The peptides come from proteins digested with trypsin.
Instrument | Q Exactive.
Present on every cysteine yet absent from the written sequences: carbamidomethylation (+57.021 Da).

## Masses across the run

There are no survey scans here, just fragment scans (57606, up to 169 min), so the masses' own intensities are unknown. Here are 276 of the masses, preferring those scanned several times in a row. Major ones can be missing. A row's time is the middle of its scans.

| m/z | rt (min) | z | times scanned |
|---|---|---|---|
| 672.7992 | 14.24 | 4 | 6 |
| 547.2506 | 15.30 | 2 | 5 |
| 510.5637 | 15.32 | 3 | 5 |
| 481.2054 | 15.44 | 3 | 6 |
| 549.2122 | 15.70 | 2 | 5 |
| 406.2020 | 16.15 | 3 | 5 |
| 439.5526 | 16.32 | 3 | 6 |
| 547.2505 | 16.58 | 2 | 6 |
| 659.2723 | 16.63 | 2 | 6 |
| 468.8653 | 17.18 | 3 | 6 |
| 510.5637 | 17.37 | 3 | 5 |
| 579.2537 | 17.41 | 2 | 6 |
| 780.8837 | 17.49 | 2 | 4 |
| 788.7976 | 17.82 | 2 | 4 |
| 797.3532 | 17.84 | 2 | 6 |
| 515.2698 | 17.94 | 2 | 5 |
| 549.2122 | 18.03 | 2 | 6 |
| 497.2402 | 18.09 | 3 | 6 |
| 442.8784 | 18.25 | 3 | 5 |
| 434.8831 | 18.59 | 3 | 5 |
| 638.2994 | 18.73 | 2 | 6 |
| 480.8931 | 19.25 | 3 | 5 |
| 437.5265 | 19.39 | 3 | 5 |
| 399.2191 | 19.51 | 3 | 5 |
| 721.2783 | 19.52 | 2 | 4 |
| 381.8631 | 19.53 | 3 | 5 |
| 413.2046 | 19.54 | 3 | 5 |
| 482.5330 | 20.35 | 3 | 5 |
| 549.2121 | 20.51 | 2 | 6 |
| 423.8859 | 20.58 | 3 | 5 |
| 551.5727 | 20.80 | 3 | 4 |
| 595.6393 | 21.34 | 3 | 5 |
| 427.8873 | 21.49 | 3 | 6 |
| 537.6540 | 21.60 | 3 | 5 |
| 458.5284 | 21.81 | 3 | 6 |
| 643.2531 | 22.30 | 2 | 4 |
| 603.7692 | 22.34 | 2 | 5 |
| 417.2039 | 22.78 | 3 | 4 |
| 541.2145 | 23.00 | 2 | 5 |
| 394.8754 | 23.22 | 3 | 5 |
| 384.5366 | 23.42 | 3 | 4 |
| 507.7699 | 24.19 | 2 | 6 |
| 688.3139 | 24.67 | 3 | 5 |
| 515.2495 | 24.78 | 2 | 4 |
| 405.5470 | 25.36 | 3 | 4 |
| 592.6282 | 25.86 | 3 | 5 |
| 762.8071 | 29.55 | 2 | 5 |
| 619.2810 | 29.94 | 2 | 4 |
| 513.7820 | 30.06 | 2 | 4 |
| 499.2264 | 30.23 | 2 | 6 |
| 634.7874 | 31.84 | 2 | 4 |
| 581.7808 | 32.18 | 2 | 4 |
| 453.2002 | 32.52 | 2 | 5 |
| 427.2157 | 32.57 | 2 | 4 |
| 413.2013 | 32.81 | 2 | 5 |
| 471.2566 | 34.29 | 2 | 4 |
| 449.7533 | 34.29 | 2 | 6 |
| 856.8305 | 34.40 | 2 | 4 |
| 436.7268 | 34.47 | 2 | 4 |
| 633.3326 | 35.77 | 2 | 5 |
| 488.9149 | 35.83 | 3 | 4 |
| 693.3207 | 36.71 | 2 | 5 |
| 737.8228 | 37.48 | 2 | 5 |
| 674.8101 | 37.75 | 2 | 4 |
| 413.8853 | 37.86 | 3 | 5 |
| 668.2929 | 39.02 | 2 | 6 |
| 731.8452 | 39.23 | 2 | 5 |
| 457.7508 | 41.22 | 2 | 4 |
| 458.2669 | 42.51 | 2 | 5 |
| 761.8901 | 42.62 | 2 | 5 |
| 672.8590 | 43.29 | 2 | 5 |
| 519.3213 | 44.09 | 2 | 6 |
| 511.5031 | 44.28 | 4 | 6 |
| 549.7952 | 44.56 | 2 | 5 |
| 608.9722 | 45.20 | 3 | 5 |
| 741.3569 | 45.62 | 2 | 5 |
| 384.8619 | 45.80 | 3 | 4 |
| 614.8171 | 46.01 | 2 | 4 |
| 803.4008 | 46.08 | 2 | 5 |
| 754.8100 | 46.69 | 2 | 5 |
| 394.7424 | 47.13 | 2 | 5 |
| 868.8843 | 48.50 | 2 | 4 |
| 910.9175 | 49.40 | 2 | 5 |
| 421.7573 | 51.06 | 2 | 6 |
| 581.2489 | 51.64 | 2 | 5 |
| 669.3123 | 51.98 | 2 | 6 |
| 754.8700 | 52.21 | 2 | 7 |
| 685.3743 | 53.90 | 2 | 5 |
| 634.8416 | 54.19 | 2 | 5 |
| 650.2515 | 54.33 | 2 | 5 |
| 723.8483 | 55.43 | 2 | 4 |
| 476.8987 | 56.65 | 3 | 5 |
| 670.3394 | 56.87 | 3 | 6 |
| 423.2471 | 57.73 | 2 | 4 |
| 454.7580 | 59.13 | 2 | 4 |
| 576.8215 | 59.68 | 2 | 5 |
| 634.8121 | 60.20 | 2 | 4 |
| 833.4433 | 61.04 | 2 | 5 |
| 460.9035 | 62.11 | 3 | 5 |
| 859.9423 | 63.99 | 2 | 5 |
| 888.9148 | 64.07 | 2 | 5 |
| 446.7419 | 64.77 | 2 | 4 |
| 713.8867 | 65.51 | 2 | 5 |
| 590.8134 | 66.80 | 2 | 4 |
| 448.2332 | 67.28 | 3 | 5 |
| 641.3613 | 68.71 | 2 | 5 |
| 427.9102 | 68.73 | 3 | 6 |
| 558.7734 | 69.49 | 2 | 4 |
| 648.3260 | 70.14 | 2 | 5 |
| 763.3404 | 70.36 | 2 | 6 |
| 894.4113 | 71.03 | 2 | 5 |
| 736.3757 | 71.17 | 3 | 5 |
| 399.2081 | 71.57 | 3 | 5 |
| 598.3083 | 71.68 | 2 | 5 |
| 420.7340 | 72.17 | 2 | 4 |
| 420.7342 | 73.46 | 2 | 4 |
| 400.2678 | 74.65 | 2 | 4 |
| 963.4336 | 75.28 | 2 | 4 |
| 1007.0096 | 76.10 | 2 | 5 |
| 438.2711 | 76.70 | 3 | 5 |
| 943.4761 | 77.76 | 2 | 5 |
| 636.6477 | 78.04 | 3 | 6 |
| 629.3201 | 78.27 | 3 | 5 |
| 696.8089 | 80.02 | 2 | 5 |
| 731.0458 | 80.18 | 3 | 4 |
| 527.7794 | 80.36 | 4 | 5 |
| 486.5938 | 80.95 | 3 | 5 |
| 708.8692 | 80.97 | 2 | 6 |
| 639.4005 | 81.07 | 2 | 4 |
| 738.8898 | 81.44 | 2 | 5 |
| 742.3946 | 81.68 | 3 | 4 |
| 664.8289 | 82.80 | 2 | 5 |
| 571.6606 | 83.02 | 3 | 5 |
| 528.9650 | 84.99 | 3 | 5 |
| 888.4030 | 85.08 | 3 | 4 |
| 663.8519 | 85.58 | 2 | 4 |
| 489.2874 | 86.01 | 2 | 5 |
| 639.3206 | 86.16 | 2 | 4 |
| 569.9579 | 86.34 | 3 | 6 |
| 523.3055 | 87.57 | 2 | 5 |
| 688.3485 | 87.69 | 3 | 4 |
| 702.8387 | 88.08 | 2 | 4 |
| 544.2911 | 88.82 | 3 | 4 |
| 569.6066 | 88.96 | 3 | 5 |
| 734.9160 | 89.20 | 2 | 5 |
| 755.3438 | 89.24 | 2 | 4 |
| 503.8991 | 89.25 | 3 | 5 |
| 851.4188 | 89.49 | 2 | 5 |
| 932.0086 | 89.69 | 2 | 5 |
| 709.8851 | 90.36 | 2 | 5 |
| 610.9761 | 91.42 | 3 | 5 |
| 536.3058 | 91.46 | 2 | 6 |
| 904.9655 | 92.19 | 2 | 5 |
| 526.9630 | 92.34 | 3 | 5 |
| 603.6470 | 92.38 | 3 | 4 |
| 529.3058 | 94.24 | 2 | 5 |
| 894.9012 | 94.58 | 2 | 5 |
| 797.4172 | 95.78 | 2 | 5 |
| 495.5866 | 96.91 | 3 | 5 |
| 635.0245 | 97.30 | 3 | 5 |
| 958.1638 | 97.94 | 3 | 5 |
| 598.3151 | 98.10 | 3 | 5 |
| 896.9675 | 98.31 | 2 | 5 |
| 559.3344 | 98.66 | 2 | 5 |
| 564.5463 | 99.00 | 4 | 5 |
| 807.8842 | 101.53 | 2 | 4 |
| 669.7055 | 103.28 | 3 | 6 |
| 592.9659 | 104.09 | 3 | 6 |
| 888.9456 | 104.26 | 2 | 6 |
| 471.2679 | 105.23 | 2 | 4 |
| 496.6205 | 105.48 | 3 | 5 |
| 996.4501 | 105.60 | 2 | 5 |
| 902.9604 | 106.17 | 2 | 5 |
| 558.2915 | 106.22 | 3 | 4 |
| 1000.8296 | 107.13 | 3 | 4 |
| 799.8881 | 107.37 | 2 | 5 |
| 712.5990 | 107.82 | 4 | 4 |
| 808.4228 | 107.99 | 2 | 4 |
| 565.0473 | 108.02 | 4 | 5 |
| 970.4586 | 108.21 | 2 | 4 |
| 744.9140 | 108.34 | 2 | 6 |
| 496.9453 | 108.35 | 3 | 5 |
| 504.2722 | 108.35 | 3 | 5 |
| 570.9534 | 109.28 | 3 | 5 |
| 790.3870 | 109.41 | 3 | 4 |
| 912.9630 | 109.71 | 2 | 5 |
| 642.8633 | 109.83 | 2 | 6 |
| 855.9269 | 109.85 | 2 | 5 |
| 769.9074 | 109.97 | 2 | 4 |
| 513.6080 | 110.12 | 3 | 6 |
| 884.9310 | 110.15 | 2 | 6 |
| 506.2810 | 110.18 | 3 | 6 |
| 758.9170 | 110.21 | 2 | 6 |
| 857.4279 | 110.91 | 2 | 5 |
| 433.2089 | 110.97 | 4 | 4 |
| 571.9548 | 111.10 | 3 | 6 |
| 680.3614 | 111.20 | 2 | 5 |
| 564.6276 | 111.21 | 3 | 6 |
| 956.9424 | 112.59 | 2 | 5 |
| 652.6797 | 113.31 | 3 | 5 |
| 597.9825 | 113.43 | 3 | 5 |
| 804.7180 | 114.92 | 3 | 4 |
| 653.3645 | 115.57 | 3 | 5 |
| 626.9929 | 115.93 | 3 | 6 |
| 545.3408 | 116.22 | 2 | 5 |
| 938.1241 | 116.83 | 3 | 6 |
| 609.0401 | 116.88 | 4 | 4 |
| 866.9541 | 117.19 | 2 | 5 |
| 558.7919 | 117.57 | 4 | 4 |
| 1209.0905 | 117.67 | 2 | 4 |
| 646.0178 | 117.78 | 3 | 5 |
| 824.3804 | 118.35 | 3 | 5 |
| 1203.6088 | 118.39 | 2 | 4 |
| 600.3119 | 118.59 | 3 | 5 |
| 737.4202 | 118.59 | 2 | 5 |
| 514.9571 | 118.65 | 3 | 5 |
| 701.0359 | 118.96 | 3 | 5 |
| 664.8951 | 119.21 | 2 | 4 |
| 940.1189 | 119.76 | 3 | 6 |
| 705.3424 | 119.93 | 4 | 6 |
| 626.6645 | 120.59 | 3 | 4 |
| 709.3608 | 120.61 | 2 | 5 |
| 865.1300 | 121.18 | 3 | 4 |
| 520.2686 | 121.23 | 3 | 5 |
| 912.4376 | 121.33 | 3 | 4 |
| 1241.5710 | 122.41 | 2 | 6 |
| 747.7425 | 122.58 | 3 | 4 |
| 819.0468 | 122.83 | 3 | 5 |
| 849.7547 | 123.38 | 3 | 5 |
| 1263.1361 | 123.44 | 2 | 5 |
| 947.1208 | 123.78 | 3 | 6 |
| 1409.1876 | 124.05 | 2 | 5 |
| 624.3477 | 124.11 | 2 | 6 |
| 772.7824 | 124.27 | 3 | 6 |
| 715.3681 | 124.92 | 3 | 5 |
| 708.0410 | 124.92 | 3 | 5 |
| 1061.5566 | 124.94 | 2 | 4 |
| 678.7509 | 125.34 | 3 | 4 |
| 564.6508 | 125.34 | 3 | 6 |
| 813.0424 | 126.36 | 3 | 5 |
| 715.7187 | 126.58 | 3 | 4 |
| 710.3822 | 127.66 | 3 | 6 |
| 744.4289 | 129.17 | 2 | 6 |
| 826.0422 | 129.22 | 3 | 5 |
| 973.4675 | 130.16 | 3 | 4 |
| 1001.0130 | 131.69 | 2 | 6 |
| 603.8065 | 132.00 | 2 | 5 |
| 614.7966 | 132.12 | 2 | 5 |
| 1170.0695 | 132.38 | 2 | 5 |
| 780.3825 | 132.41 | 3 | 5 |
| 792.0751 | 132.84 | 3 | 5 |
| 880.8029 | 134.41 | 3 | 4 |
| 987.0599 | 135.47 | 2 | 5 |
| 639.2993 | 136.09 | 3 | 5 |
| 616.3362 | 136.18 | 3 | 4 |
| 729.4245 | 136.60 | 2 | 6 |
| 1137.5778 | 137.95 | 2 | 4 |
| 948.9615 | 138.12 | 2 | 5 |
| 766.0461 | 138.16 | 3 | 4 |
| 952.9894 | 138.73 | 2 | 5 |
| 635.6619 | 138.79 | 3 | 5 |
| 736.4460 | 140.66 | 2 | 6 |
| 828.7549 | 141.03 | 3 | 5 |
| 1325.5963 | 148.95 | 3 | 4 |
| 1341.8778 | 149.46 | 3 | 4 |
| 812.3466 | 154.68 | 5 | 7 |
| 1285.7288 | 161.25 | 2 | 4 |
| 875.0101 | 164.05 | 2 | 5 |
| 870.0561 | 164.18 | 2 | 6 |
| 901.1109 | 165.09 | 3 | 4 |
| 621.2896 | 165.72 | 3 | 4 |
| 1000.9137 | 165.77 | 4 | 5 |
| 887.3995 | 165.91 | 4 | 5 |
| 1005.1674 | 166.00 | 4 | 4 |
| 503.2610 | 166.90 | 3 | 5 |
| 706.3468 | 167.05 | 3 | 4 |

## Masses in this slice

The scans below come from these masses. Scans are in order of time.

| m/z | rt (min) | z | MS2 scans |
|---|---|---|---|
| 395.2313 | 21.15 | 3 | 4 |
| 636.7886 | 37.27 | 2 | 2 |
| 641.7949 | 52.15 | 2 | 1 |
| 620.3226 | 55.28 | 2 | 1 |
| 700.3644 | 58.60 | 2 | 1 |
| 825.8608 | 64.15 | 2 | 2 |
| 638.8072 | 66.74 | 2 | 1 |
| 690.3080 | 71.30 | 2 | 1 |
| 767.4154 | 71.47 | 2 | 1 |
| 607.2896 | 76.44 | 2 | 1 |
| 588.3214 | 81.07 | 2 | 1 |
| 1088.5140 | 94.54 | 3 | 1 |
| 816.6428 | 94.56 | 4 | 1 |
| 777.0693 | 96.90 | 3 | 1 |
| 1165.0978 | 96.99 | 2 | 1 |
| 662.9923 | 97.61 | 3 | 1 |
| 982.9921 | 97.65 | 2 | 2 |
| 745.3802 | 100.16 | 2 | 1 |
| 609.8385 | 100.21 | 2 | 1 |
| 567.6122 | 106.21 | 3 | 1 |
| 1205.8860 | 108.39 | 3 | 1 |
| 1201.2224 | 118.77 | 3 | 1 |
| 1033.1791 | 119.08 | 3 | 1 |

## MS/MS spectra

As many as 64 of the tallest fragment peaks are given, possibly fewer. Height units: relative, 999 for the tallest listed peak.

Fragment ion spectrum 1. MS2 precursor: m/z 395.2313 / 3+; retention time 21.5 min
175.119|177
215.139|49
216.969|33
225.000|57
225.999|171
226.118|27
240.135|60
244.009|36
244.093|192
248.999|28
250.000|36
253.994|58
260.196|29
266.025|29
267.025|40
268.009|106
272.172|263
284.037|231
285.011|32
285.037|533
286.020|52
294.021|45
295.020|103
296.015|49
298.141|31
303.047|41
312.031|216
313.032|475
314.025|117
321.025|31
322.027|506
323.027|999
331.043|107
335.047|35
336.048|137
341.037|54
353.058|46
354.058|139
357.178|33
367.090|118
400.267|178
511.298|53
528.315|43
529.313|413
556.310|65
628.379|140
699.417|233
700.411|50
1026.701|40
Peptide matches: {"NEIKAEVKPR": "favoured", "NEIKAVEKPR": "outside chance"}
The peaks leave doubt about the order of one residue pair.
Peak assignments for the first candidate: [(272.172, "y2+"), (699.417, "y6+"), (244.093, "b2+"), (400.267, "y3+"), (175.119, "y1+"), (628.379, "y5+"), (556.310, "b5+"), (528.315, "a5+"), (357.178, "b3+")]

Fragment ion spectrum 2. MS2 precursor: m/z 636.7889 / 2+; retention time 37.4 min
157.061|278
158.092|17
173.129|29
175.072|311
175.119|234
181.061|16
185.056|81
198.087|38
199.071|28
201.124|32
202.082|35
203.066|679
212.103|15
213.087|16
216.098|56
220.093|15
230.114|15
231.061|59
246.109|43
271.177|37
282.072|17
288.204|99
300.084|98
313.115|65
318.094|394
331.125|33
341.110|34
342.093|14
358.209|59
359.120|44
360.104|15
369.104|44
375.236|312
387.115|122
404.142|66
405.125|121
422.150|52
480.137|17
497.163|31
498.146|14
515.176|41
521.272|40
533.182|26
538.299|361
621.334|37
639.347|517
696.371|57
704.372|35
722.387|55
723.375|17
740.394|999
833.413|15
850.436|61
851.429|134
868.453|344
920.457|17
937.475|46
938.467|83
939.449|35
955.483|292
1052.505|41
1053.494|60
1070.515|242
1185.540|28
Peptide matches: {"SDDSQTTYSIR": "secure"}
Peak assignments: [(740.394, "y6+"), (203.066, "b2+"), (639.347, "y5+"), (318.094, "b3+"), (538.299, "y4+"), (868.453, "y7+"), (375.236, "y3+"), (175.072, "a2+"), (955.483, "y8+"), (1070.515, "y9+"), (175.119, "y1+"), (851.429, "y7-NH3+"), (387.115, "b4-H2O+"), (405.125, "b4+"), (288.204, "y2+"), (300.084, "b3-H2O+"), (938.467, "y8-NH3+"), (185.056, "b2-H2O+"), (313.115, "internal-DSQ-H2O"), (850.436, "y7-H2O+"), (1053.494, "y9-NH3+"), (358.209, "y3-NH3+"), (231.061, "internal-DD"), (216.098, "internal-SQ"), (722.387, "y6-H2O+"), (937.475, "y8-H2O+"), (1052.505, "y9-H2O+"), (515.176, "b5-H2O+"), (521.272, "y4-NH3+"), (198.087, "internal-SQ-H2O"), (621.334, "y5-H2O+"), (271.177, "y2-NH3+"), (331.125, "internal-DSQ"), (201.124, "internal-SI"), (173.129, "internal-SI-CO"), (1185.540, "y10+"), (533.182, "b5+"), (723.375, "y6-NH3+"), (158.092, "y1-NH3+"), (212.103, "internal-QT-H2O"), (230.114, "internal-QT")]

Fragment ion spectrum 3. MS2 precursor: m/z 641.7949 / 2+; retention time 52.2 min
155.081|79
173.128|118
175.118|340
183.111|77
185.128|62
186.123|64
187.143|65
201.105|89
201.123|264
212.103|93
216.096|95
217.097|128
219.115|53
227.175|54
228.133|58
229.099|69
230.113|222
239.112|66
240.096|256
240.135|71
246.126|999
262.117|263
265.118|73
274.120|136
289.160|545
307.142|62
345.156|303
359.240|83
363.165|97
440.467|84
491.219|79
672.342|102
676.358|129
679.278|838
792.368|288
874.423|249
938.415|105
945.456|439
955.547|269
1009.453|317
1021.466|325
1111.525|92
Peptide matches: {"FNTQIGMSDNR": "secure"}
Peak assignments: [(679.278, "y6+"), (289.160, "y2+"), (175.118, "y1+"), (1021.466, "y9+"), (345.156, "b3-H2O+"), (792.368, "b7+"), (262.117, "b2+"), (363.165, "b3+"), (491.219, "b4+")]

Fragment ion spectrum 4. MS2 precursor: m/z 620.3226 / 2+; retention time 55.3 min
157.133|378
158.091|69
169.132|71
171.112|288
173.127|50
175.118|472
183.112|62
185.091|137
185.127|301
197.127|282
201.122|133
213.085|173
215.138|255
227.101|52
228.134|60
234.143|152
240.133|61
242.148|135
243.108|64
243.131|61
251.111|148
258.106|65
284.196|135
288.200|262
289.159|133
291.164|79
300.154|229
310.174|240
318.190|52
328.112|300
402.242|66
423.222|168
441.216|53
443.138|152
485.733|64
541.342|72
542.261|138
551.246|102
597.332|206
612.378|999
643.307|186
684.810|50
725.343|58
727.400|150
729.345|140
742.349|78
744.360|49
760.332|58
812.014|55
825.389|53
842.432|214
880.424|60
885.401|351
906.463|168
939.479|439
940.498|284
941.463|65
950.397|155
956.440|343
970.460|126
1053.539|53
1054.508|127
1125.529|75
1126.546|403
Peptide matches: {"IADPDDPIINR selected as M+1": "secure"}
Peak assignments: [(612.378, "y5+"), (175.118, "y1+"), (939.479, "y8+"), (157.133, "a2+"), (185.127, "b2+"), (328.112, "internal-DPD"), (300.154, "b3+"), (842.432, "y7+"), (443.138, "internal-DPDD"), (727.400, "y6+"), (289.159, "y2+"), (1054.508, "y9+"), (158.091, "y1-NH3+"), (402.242, "y3+")]

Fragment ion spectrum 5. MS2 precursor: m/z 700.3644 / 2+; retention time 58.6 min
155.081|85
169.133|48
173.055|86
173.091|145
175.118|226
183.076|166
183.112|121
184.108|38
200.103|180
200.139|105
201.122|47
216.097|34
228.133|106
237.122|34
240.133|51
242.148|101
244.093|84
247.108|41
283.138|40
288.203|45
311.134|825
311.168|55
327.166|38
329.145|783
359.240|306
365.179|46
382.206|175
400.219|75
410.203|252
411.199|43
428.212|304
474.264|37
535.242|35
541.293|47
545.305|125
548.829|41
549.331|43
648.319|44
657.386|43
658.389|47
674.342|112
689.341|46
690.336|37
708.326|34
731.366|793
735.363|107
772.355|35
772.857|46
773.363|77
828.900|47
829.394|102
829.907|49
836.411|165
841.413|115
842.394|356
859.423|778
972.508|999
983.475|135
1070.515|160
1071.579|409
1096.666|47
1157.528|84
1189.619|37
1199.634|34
Peptide matches: {"EAQVIQGEADALR": "secure"}
Peak assignments: [(972.508, "y9+"), (311.134, "b3-H2O+"), (731.366, "y7+"), (329.145, "b3+"), (859.423, "y8+"), (1071.579, "y10+"), (842.394, "y8-NH3+"), (359.240, "y3+"), (428.212, "b4+"), (410.203, "b4-H2O+"), (175.118, "y1+"), (200.103, "internal-AQ"), (183.076, "b2-H2O+"), (173.091, "a2+"), (545.305, "y5+"), (841.413, "y8-H2O+"), (674.342, "y6+"), (228.133, "internal-QV"), (200.139, "internal-QV-CO"), (242.148, "internal-IQ"), (400.219, "a4+"), (541.293, "b5+"), (288.203, "y2+"), (474.264, "y4+"), (1199.634, "y11+")]

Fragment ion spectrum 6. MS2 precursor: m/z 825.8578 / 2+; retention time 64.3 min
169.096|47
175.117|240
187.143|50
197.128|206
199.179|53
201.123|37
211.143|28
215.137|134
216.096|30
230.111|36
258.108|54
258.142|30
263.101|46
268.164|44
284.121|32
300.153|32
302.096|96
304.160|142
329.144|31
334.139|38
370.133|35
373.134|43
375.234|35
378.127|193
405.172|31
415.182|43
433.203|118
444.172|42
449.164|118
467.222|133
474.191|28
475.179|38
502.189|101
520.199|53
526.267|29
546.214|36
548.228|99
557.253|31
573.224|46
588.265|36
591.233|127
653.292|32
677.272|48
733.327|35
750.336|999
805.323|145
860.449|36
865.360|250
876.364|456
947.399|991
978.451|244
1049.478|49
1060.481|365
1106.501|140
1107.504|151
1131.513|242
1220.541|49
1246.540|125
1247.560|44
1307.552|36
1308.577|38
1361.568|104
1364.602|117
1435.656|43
Peptide matches: {"AAFDDAIAAQEDEER": "probable"}
Peak assignments: [(947.399, "y8+"), (876.364, "y7+"), (1060.481, "y9+"), (1131.513, "y10+"), (175.117, "y1+"), (378.127, "internal-FDD"), (805.323, "y6+"), (304.160, "y2+"), (591.233, "b6+"), (1246.540, "y11+"), (449.164, "internal-AFDD"), (433.203, "y3+"), (1361.568, "y12+"), (502.189, "b5-H2O+"), (548.228, "y4+"), (302.096, "internal-DDA"), (258.108, "internal-QE"), (520.199, "b5+"), (677.272, "y5+"), (263.101, "internal-FD"), (573.224, "b6-H2O+"), (373.134, "internal-QED"), (415.182, "y3-H2O+"), (444.172, "internal-AQED"), (334.139, "internal-AFD"), (230.111, "internal-QE-CO"), (300.153, "internal-DAI"), (405.172, "b4+"), (557.253, "y10-H2O++"), (329.144, "internal-AQE")]
Probably co-isolated: LTAGSNGALDPADYER, charge 2, m/z 825.39; its peaks: b2+ 215.137, y3+ 467.222, y6+ 750.336, y7+ 865.360, y9+ 1049.478, y10+ 1106.501, y11+ 1220.541, y13+ 1364.602

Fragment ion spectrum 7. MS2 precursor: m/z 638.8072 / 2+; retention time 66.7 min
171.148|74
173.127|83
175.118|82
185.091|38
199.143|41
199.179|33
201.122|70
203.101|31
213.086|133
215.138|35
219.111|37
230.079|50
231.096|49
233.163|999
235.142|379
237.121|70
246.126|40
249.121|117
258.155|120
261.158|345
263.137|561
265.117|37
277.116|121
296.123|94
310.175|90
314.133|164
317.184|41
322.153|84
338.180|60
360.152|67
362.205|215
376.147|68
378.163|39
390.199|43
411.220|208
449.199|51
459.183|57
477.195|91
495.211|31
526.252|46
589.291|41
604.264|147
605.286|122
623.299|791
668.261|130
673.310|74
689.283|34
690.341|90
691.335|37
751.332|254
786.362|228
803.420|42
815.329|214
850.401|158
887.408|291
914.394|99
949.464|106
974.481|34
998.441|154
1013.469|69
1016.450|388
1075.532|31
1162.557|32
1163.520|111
Peptide matches: {"LFETYPDTYK": "secure"}
Peak assignments: [(233.163, "a2+"), (623.299, "y5+"), (1016.450, "y8+"), (261.158, "b2+"), (887.408, "y7+"), (786.362, "y6+"), (362.205, "a3+"), (411.220, "y3+"), (314.133, "internal-PDT"), (998.441, "y8-H2O+"), (213.086, "internal-PD"), (605.286, "y5-H2O+"), (277.116, "internal-FE"), (249.121, "internal-FE-CO"), (1163.520, "y9+"), (296.123, "internal-PDT-H2O"), (477.195, "internal-TYPD"), (310.175, "y2+"), (237.121, "internal-TY-CO"), (376.147, "internal-YPD"), (360.152, "internal-FET-H2O"), (231.096, "internal-ET"), (526.252, "y4+"), (390.199, "b3+"), (378.163, "internal-FET"), (185.091, "internal-PD-CO"), (265.117, "internal-TY"), (203.101, "internal-ET-CO")]

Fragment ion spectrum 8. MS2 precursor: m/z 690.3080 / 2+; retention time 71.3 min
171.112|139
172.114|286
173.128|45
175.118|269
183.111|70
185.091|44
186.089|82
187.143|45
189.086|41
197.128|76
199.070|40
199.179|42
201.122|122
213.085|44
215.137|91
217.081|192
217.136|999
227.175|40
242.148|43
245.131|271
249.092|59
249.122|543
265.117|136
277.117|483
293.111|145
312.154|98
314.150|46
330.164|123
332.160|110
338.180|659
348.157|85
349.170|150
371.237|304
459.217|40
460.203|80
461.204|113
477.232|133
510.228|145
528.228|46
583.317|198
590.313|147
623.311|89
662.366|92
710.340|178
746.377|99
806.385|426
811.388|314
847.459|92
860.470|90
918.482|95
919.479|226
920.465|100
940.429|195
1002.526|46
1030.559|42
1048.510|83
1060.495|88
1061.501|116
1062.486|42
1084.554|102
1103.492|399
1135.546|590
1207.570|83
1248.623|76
Peptide matches: {"FEYETSIGDYR": "secure"}
Peak assignments: [(338.180, "y2+"), (249.122, "a2+"), (277.117, "b2+"), (1103.492, "y9+"), (811.388, "y7+"), (175.118, "y1+"), (940.429, "y8+"), (710.340, "y6+"), (510.228, "y4+"), (623.311, "y5+")]

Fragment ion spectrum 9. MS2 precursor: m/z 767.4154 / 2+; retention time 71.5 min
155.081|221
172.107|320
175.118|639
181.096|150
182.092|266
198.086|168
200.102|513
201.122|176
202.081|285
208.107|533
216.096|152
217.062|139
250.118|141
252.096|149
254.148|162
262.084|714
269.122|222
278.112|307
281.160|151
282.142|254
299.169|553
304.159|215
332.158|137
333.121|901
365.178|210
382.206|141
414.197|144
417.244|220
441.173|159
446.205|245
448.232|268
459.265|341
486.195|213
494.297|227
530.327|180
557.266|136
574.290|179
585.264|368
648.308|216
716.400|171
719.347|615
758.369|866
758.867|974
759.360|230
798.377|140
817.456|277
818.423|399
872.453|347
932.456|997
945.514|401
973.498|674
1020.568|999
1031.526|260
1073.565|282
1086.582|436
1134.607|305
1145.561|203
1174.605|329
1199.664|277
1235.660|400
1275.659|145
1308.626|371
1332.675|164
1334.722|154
Peptide matches: {"QAVTNPTNTLYAIK": "probable"}
Peak assignments: [(1020.568, "y9+"), (299.169, "b3+"), (200.102, "b2+"), (1235.660, "y11+"), (172.107, "a2+"), (1134.607, "y10+"), (182.092, "b2-H2O+"), (282.142, "b3-NH3+"), (494.297, "y4+"), (1334.722, "y12+"), (281.160, "b3-H2O+"), (414.197, "internal-TNPT"), (382.206, "b4-H2O+")]

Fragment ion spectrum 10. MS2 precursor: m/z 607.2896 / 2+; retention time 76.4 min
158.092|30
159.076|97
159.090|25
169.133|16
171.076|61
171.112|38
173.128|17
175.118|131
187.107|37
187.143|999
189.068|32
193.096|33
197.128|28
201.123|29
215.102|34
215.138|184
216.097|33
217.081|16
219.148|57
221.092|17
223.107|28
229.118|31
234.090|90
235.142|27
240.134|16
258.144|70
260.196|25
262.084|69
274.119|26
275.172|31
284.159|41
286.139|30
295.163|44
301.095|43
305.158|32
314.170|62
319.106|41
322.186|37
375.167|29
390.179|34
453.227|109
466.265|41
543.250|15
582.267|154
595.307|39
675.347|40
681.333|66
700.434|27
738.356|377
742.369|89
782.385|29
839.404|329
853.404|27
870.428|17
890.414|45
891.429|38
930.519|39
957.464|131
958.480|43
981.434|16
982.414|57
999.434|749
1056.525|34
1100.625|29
Peptide matches: {"TICTGVEMFR": "secure"}
Peak assignments: [(187.143, "a2+"), (999.434, "y8+"), (738.356, "y6+"), (839.404, "y7+"), (215.138, "b2+"), (582.267, "y4+"), (175.118, "y1+"), (453.227, "y3+"), (159.076, "internal-TG"), (234.090, "internal-CT-CO"), (258.144, "internal-TGV"), (262.084, "internal-CT"), (681.333, "y5+"), (982.414, "y8-NH3+"), (301.095, "internal-CTG-H2O"), (319.106, "internal-CTG"), (322.186, "y2+"), (305.158, "y2-NH3+"), (229.118, "internal-VE"), (286.139, "internal-GVE"), (158.092, "y1-NH3+"), (375.167, "b3+"), (201.123, "internal-VE-CO"), (197.128, "b2-H2O+"), (274.119, "internal-IC"), (240.134, "internal-TGV-H2O")]

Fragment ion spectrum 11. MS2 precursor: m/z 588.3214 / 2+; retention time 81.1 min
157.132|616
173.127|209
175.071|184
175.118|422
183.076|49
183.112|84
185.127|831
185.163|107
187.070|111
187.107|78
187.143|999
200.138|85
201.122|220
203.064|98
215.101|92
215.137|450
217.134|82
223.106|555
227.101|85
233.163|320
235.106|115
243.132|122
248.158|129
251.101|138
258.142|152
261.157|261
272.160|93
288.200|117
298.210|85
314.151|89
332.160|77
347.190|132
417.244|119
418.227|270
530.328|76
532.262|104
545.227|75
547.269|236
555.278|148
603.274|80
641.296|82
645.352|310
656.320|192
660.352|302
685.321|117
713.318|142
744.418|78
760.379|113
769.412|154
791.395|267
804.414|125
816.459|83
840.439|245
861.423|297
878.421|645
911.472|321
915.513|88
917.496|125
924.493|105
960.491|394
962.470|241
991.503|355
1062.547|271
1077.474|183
Peptide matches: {"IALSMIEAAEK": "secure"}
Peak assignments: [(185.127, "b2+"), (878.421, "y8+"), (157.132, "a2+"), (991.503, "y9+"), (660.352, "y6+"), (1062.547, "y10+"), (418.227, "y4+"), (791.395, "y7+"), (547.269, "y5+"), (258.142, "y2-H2O+"), (347.190, "y3+"), (272.160, "internal-ALS"), (314.151, "internal-LSM-H2O"), (298.210, "b3+"), (332.160, "internal-LSM")]

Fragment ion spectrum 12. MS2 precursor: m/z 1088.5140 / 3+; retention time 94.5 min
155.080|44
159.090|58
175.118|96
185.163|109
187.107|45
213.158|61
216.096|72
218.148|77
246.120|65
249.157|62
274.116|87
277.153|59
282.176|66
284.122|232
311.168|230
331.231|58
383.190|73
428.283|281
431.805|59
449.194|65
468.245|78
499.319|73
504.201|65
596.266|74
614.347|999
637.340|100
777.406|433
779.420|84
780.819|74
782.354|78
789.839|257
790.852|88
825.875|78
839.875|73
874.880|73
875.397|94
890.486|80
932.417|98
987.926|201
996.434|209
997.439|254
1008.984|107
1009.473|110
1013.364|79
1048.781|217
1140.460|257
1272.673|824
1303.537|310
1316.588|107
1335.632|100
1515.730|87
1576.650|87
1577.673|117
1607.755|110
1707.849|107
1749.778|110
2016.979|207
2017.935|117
Peptide matches: {"AGSSNSADFKDHVFDVANEPGEVIYPGELAK": "probable"}
Peak assignments: [(614.347, "y6+"), (1272.673, "y12+"), (777.406, "y7+"), (789.839, "b15++"), (284.122, "internal-EPG"), (996.434, "b19++"), (987.926, "b19-NH3++"), (185.163, "internal-VI-CO"), (1316.588, "b13+"), (890.486, "y8+"), (468.245, "internal-PGELA"), (218.148, "y2+"), (383.190, "internal-PGEV"), (216.096, "b3+"), (504.201, "b6+"), (249.157, "internal-IY-CO"), (213.158, "internal-VI"), (277.153, "internal-IY"), (331.231, "y3+"), (155.080, "internal-PG")]

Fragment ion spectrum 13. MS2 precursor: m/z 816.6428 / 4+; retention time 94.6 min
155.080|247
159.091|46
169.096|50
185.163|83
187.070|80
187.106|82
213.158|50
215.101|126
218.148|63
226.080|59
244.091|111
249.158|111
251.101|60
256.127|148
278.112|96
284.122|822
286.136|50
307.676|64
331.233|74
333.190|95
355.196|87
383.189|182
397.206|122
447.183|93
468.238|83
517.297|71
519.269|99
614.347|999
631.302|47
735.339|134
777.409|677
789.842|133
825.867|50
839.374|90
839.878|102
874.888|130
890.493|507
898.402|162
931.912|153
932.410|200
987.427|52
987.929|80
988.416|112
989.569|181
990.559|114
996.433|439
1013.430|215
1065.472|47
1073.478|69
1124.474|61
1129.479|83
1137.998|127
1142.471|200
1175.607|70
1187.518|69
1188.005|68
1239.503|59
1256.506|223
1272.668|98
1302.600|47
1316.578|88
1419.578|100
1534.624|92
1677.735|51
The same neutral mass as scan 12, at another charge and at about the same time. Shared peaks include that scan's b15++, b19++, y2+, y3+, y6+, y7+, y8+ and y12+.
Peptide matches: {"AGSSNSADFKDHVFDVANEPGEVIYPGELAK": "probable"}
Peak assignments: [(614.347, "y6+"), (284.122, "internal-EPG"), (777.409, "y7+"), (890.493, "y8+"), (996.433, "b19++"), (155.080, "internal-PG"), (932.410, "b18++ M+1"), (383.189, "internal-PGEV"), (989.569, "y9+"), (931.912, "b18++"), (789.842, "b15++"), (874.888, "b17++"), (1137.998, "b22++"), (215.101, "internal-DV"), (397.206, "internal-PGEL"), (244.091, "internal-NE"), (839.878, "b16++ M+1"), (1272.668, "y12+"), (447.183, "internal-YPGE"), (839.374, "b16++"), (1316.578, "b13+"), (468.238, "internal-PGELA"), (1129.479, "b22-NH3++"), (185.163, "internal-VI-CO"), (187.106, "internal-DV-CO"), (987.929, "b19-NH3++"), (187.070, "internal-AD"), (331.233, "y3+"), (517.297, "y5+"), (1175.607, "y11+"), (1187.518, "b23++"), (1073.478, "b21++"), (307.676, "y6++"), (218.148, "y2+"), (226.080, "internal-NE-H2O"), (987.427, "b19-H2O++"), (1677.735, "b16+"), (213.158, "internal-VI"), (286.136, "internal-DVA")]

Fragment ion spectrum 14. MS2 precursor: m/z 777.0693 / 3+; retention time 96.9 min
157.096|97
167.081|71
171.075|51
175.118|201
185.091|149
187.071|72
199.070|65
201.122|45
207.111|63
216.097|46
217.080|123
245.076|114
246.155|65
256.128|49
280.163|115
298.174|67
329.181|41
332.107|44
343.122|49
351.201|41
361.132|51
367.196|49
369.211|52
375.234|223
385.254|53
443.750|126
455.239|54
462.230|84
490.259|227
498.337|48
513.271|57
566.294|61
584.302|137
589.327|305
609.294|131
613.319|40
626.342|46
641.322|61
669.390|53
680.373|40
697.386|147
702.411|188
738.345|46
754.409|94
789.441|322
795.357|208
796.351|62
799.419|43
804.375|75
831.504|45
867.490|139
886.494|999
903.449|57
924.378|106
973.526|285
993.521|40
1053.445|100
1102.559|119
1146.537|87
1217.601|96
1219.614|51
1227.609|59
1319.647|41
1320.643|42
Peptide matches: {"APSLSQIGLGSTDESPSLVDTVR": "secure"}
Peak assignments: [(886.494, "y8+"), (789.441, "y7+"), (589.327, "y5+"), (973.526, "y9+"), (490.259, "y4+"), (375.234, "y3+"), (175.118, "y1+"), (702.411, "y6+"), (185.091, "internal-PS"), (697.386, "b7+"), (867.490, "b9+"), (584.302, "b6+"), (609.294, "y11++"), (443.750, "y8++"), (217.080, "internal-TD"), (1102.559, "y10+"), (280.163, "internal-PSL-H2O"), (245.076, "internal-DE"), (157.096, "internal-PS-CO"), (1217.601, "y11+"), (754.409, "b8+"), (167.081, "internal-PS-H2O"), (298.174, "internal-PSL"), (199.070, "internal-TD-H2O"), (566.294, "b6-H2O+"), (1227.609, "b13+"), (669.390, "a7+"), (369.211, "b4+"), (361.132, "internal-GSTD"), (256.128, "b3+"), (216.097, "internal-SQ"), (201.122, "internal-SL"), (332.107, "internal-DES"), (351.201, "b4-H2O+"), (329.181, "internal-LSQ"), (993.521, "b11-H2O+"), (613.319, "internal-PSLVDT")]
Probably co-isolated: AFVHWYVGEGMEEGEFSEAR, charge 3, m/z 777.34; its peaks: y2+ 246.155, b4+ 455.239, y4+ 462.230, y7+ 795.357, b6+ 804.375, b7+ 903.449, y9+ 1053.445, b10+ 1146.537

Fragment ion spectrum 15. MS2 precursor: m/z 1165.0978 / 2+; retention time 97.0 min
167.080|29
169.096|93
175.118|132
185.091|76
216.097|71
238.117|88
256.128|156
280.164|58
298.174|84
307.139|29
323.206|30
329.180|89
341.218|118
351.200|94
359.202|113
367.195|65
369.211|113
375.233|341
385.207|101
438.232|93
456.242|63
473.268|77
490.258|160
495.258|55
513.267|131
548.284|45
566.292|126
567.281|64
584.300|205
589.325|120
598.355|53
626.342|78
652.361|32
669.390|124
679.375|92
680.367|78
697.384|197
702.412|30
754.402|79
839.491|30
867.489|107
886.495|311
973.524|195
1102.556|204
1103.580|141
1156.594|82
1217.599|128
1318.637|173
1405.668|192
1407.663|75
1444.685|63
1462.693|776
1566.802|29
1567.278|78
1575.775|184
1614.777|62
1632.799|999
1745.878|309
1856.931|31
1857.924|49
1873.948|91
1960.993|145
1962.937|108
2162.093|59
Same neutral mass as scan 14, in a different charge state and at about the same time. Shared peaks include scan 14's y1+, y3+, y4+, y5+, y6+, y8+, y9+ and y11+.
Peptide matches: {"APSLSQIGLGSTDESPSLVDTVR": "secure"}
Peak assignments: [(1632.799, "y16+"), (1462.693, "y14+"), (375.233, "y3+"), (886.495, "y8+"), (1745.878, "y17+"), (584.300, "b6+"), (697.384, "b7+"), (973.524, "y9+"), (1405.668, "y13+"), (1575.775, "y15+"), (1318.637, "y12+"), (490.258, "y4+"), (256.128, "b3+"), (175.118, "y1+"), (513.267, "internal-PSLSQ"), (1217.599, "y11+"), (566.292, "b6-H2O+"), (669.390, "a7+"), (589.325, "y5+"), (341.218, "a4+"), (369.211, "b4+"), (867.489, "b9+"), (385.207, "internal-PSLS"), (351.200, "b4-H2O+"), (438.232, "b5-H2O+"), (169.096, "b2+"), (679.375, "b7-H2O+"), (1873.948, "y18+"), (329.180, "internal-LSQ"), (238.117, "b3-H2O+"), (298.174, "internal-PSL"), (754.402, "b8+"), (185.091, "internal-PS"), (216.097, "internal-SQ"), (456.242, "b5+"), (1444.685, "y14-H2O+"), (1614.777, "y16-H2O+"), (280.164, "internal-PSL-H2O"), (702.412, "y6+"), (839.491, "a9+"), (167.080, "internal-PS-H2O")]

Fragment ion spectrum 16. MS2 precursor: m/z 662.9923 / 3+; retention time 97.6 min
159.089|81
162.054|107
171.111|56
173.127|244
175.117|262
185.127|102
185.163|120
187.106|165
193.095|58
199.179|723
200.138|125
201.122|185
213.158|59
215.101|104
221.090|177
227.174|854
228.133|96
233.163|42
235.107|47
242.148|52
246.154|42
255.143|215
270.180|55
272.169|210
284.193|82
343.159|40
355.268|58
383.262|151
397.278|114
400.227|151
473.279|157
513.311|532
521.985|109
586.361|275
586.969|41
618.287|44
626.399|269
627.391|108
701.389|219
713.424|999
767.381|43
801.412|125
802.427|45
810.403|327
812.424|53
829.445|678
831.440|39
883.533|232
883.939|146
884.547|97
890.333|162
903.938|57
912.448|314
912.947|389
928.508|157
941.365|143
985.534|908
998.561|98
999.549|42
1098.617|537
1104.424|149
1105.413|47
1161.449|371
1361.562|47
Peptide matches: no reliable match

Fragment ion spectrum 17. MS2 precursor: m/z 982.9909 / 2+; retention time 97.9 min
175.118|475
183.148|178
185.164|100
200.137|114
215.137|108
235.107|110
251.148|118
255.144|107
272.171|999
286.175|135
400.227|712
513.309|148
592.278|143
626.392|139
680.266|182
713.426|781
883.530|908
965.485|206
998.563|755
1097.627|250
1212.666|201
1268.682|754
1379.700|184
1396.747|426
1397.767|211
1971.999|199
Peptide matches: {"YGFSNQGNVDGISLLQPR": "secure"}
Peak assignments: [(272.171, "y2+"), (883.530, "y8+"), (713.426, "y6+"), (998.563, "y9+"), (1268.682, "y12+"), (400.227, "y3+"), (175.118, "y1+"), (1396.747, "y13+"), (1097.627, "y10+"), (680.266, "b6-NH3+"), (513.309, "y4+"), (626.392, "y5+"), (235.107, "internal-FS"), (255.144, "y2-NH3+")]

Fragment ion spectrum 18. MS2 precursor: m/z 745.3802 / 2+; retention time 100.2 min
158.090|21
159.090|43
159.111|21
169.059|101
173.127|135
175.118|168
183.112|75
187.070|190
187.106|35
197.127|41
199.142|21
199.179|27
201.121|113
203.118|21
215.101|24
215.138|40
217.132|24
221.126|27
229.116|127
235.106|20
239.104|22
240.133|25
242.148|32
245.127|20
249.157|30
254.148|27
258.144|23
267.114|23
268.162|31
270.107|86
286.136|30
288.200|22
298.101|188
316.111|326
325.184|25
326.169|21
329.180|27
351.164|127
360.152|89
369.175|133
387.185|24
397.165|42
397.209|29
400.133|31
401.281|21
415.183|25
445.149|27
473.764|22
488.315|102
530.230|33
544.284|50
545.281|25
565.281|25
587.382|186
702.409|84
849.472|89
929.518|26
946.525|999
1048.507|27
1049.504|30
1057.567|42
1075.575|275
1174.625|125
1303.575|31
Peptide matches: {"EGEVEPFDVSIIR": "secure"}
Peak assignments: [(946.525, "y8+"), (316.111, "b3+"), (1075.575, "y9+"), (187.070, "b2+"), (298.101, "b3-H2O+"), (587.382, "y5+"), (175.118, "y1+"), (173.127, "internal-SI-CO"), (229.116, "internal-EV"), (1174.625, "y10+"), (201.121, "internal-SI"), (488.315, "y4+"), (169.059, "b2-H2O+"), (849.472, "y7+"), (360.152, "internal-PFD"), (702.409, "y6+"), (183.112, "internal-SI-H2O"), (397.165, "b4-H2O+"), (1057.567, "y9-H2O+"), (187.106, "internal-VS"), (286.136, "internal-GEV"), (929.518, "y8-NH3+"), (415.183, "b4+"), (215.101, "internal-DV"), (217.132, "internal-PF-CO"), (387.185, "a4+"), (288.200, "y2+"), (473.764, "y8++"), (158.090, "y1-NH3+"), (326.169, "internal-VEP"), (401.281, "y3+"), (159.111, "internal-VS-CO"), (245.127, "internal-PF")]

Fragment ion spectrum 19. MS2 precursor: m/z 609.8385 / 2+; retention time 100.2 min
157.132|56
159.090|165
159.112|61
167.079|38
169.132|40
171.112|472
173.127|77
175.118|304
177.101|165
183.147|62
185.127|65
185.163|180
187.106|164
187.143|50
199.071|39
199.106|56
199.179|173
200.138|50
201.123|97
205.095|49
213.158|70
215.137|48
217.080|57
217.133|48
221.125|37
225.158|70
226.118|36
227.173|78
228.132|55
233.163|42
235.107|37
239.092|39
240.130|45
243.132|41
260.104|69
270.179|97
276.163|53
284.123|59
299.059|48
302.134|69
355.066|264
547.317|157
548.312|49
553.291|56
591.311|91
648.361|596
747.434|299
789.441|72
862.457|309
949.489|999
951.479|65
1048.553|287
Peptide matches: {"GIVSDVTSALTR": "secure"}
Peak assignments: [(949.489, "y9+"), (648.361, "y6+"), (171.112, "b2+"), (862.457, "y8+"), (175.118, "y1+"), (747.434, "y7+"), (1048.553, "y10+"), (185.163, "internal-IV-CO"), (187.106, "internal-VS"), (547.317, "y5+"), (270.179, "b3+"), (201.123, "internal-VT"), (173.127, "internal-VT-CO"), (213.158, "internal-IV"), (302.134, "internal-VSD"), (185.127, "internal-AL"), (159.112, "internal-VS-CO"), (284.123, "internal-VSD-H2O"), (157.132, "internal-AL-CO"), (553.291, "b6-H2O+"), (276.163, "y2+"), (187.143, "internal-LT-CO"), (215.137, "internal-LT")]

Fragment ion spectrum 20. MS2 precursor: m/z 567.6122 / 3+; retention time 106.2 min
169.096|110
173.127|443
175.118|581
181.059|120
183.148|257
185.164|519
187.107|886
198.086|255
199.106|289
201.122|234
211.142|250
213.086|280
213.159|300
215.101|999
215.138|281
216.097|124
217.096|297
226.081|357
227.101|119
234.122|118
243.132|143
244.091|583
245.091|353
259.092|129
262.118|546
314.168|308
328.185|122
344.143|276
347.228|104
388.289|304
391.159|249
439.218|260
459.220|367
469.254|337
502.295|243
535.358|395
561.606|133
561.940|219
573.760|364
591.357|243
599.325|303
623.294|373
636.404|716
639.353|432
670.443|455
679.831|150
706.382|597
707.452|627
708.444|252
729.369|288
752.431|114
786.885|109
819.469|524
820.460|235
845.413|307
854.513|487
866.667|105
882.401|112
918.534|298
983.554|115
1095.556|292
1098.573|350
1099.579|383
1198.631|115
Peptide matches: {"QDVLVIEPNSDFFR + a sodium ion in place of a proton (+21.982 Da) (site open)": "probable"}
Peak assignments: [(244.091, "b2+"), (175.118, "y1+"), (623.294, "y10++"), (573.760, "y9++"), (226.081, "b2-H2O+"), (469.254, "y3+"), (729.369, "y12++"), (439.218, "b4-NH3+"), (561.940, "parent-NH3+++"), (679.831, "y11++"), (561.606, "parent-H2O+++"), (216.097, "a2+"), (882.401, "y7+"), (786.885, "y13++")]

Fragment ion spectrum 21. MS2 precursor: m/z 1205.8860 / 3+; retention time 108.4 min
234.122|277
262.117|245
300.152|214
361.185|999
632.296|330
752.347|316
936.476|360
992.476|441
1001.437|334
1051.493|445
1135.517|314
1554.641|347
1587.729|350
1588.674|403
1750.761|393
Peptide matches: {"NFVKPDQYPFTSAAGLEYDSGNYDALM[Oxidation]DTLEK": "uncertain"}
Peak assignments: [(361.185, "b3+"), (1051.493, "y9+"), (992.476, "b8+"), (1750.761, "y15+"), (936.476, "y8+"), (752.347, "y6+"), (1135.517, "b21-H2O++"), (234.122, "a2+"), (262.117, "b2+"), (300.152, "internal-GLE")]

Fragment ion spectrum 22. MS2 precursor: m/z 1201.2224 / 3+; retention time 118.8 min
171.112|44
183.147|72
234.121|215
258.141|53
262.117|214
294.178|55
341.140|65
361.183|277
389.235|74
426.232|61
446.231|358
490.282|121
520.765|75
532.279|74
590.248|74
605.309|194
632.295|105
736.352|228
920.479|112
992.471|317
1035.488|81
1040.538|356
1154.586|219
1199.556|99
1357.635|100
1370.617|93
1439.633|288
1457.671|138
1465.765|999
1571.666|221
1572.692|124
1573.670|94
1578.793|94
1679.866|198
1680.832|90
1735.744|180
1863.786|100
Peptide matches: {"NFVKPDQYPFTSAAGLEYDSGNYDALMDTLEK selected as M+2": "probable"}
Peak assignments: [(992.471, "b8+"), (1439.633, "y13-NH3+"), (361.183, "b3+"), (736.352, "y6+"), (1571.666, "y14+"), (234.121, "a2+"), (262.117, "b2+"), (605.309, "y5+"), (490.282, "y4+"), (920.479, "y8+"), (1863.786, "y16+"), (1035.488, "y9+"), (389.235, "y3+"), (341.140, "internal-PDQ"), (258.141, "y2-H2O+")]

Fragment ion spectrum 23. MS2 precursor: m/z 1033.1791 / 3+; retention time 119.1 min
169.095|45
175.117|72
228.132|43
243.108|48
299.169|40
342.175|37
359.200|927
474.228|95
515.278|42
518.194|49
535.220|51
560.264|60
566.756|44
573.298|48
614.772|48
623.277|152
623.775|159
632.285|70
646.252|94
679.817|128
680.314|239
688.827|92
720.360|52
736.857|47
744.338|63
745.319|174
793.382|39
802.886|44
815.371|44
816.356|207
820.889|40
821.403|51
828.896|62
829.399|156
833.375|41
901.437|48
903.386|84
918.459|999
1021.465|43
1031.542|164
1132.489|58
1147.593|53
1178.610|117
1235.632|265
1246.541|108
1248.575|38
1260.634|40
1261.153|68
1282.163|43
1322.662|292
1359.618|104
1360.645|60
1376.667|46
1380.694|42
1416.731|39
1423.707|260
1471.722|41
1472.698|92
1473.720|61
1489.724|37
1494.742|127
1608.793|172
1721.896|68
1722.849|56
Peptide matches: {"QPDGHQVASTQNLLNATSGFIPTFVDPSR": "secure"}
Peak assignments: [(918.459, "y8+"), (359.200, "y3+"), (1322.662, "y12+"), (1235.632, "y11+"), (1423.707, "y13+"), (680.314, "b13-NH3++"), (816.356, "b8-NH3+"), (745.319, "b7-NH3+"), (1608.793, "y15+"), (1031.542, "y9+"), (623.775, "b12-NH3++"), (829.399, "b16-NH3++"), (623.277, "b12-H2O++"), (679.817, "b13-H2O++"), (1494.742, "y14+"), (1178.610, "y10+"), (1246.541, "b12-NH3+"), (1359.618, "b13-NH3+"), (474.228, "y4+"), (646.252, "b6-NH3+"), (1472.698, "b14-NH3+"), (688.827, "b13++"), (903.386, "b9-NH3+"), (175.117, "y1+"), (632.285, "b12++"), (744.338, "b7-H2O+"), (828.896, "b16-H2O++"), (560.264, "internal-PTFVD"), (1132.489, "b11-NH3+"), (720.360, "y6+"), (821.403, "y7+"), (535.220, "b5+"), (518.194, "b5-NH3+"), (573.298, "y5+"), (243.108, "internal-QN"), (901.437, "y8-NH3+"), (736.857, "b14-NH3++"), (815.371, "b8-H2O+"), (566.756, "b11-NH3++"), (1021.465, "b10+"), (1282.163, "y24++"), (228.132, "internal-QV"), (833.375, "b8+"), (1471.722, "b14-H2O+"), (299.169, "internal-QVA"), (793.382, "b15-H2O++"), (342.175, "y3-NH3+"), (1489.724, "b14+")]

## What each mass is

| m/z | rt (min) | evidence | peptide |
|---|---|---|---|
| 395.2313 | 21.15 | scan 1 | NEIKAEVKPR (uncertain) |
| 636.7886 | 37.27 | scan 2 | SDDSQTTYSIR |
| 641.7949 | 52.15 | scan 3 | FNTQIGMSDNR |
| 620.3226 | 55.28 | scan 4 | IADPDDPIINR selected as M+1 |
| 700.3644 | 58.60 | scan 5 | EAQVIQGEADALR |
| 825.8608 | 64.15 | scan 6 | AAFDDAIAAQEDEER |
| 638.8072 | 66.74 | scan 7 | LFETYPDTYK |
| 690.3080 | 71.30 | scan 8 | FEYETSIGDYR |
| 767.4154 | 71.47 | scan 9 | QAVTNPTNTLYAIK |
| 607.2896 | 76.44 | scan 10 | TICTGVEMFR |
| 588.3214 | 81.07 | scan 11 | IALSMIEAAEK |
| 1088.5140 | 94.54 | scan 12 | AGSSNSADFKDHVFDVANEPGEVIYPGELAK |
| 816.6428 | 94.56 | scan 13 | AGSSNSADFKDHVFDVANEPGEVIYPGELAK |
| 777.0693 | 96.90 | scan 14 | APSLSQIGLGSTDESPSLVDTVR |
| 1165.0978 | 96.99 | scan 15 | APSLSQIGLGSTDESPSLVDTVR |
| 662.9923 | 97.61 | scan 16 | unknown |
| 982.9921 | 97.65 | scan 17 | YGFSNQGNVDGISLLQPR |
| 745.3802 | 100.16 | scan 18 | EGEVEPFDVSIIR |
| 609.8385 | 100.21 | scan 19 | GIVSDVTSALTR |
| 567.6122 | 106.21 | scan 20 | QDVLVIEPNSDFFR, carrying a sodium ion in place of a proton (+21.982 Da) at an undetermined site |
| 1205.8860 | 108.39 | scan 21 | NFVKPDQYPFTSAAGLEYDSGNYDALM[Oxidation]DTLEK (uncertain) |
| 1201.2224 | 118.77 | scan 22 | NFVKPDQYPFTSAAGLEYDSGNYDALMDTLEK selected as M+2 |
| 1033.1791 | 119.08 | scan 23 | QPDGHQVASTQNLLNATSGFIPTFVDPSR |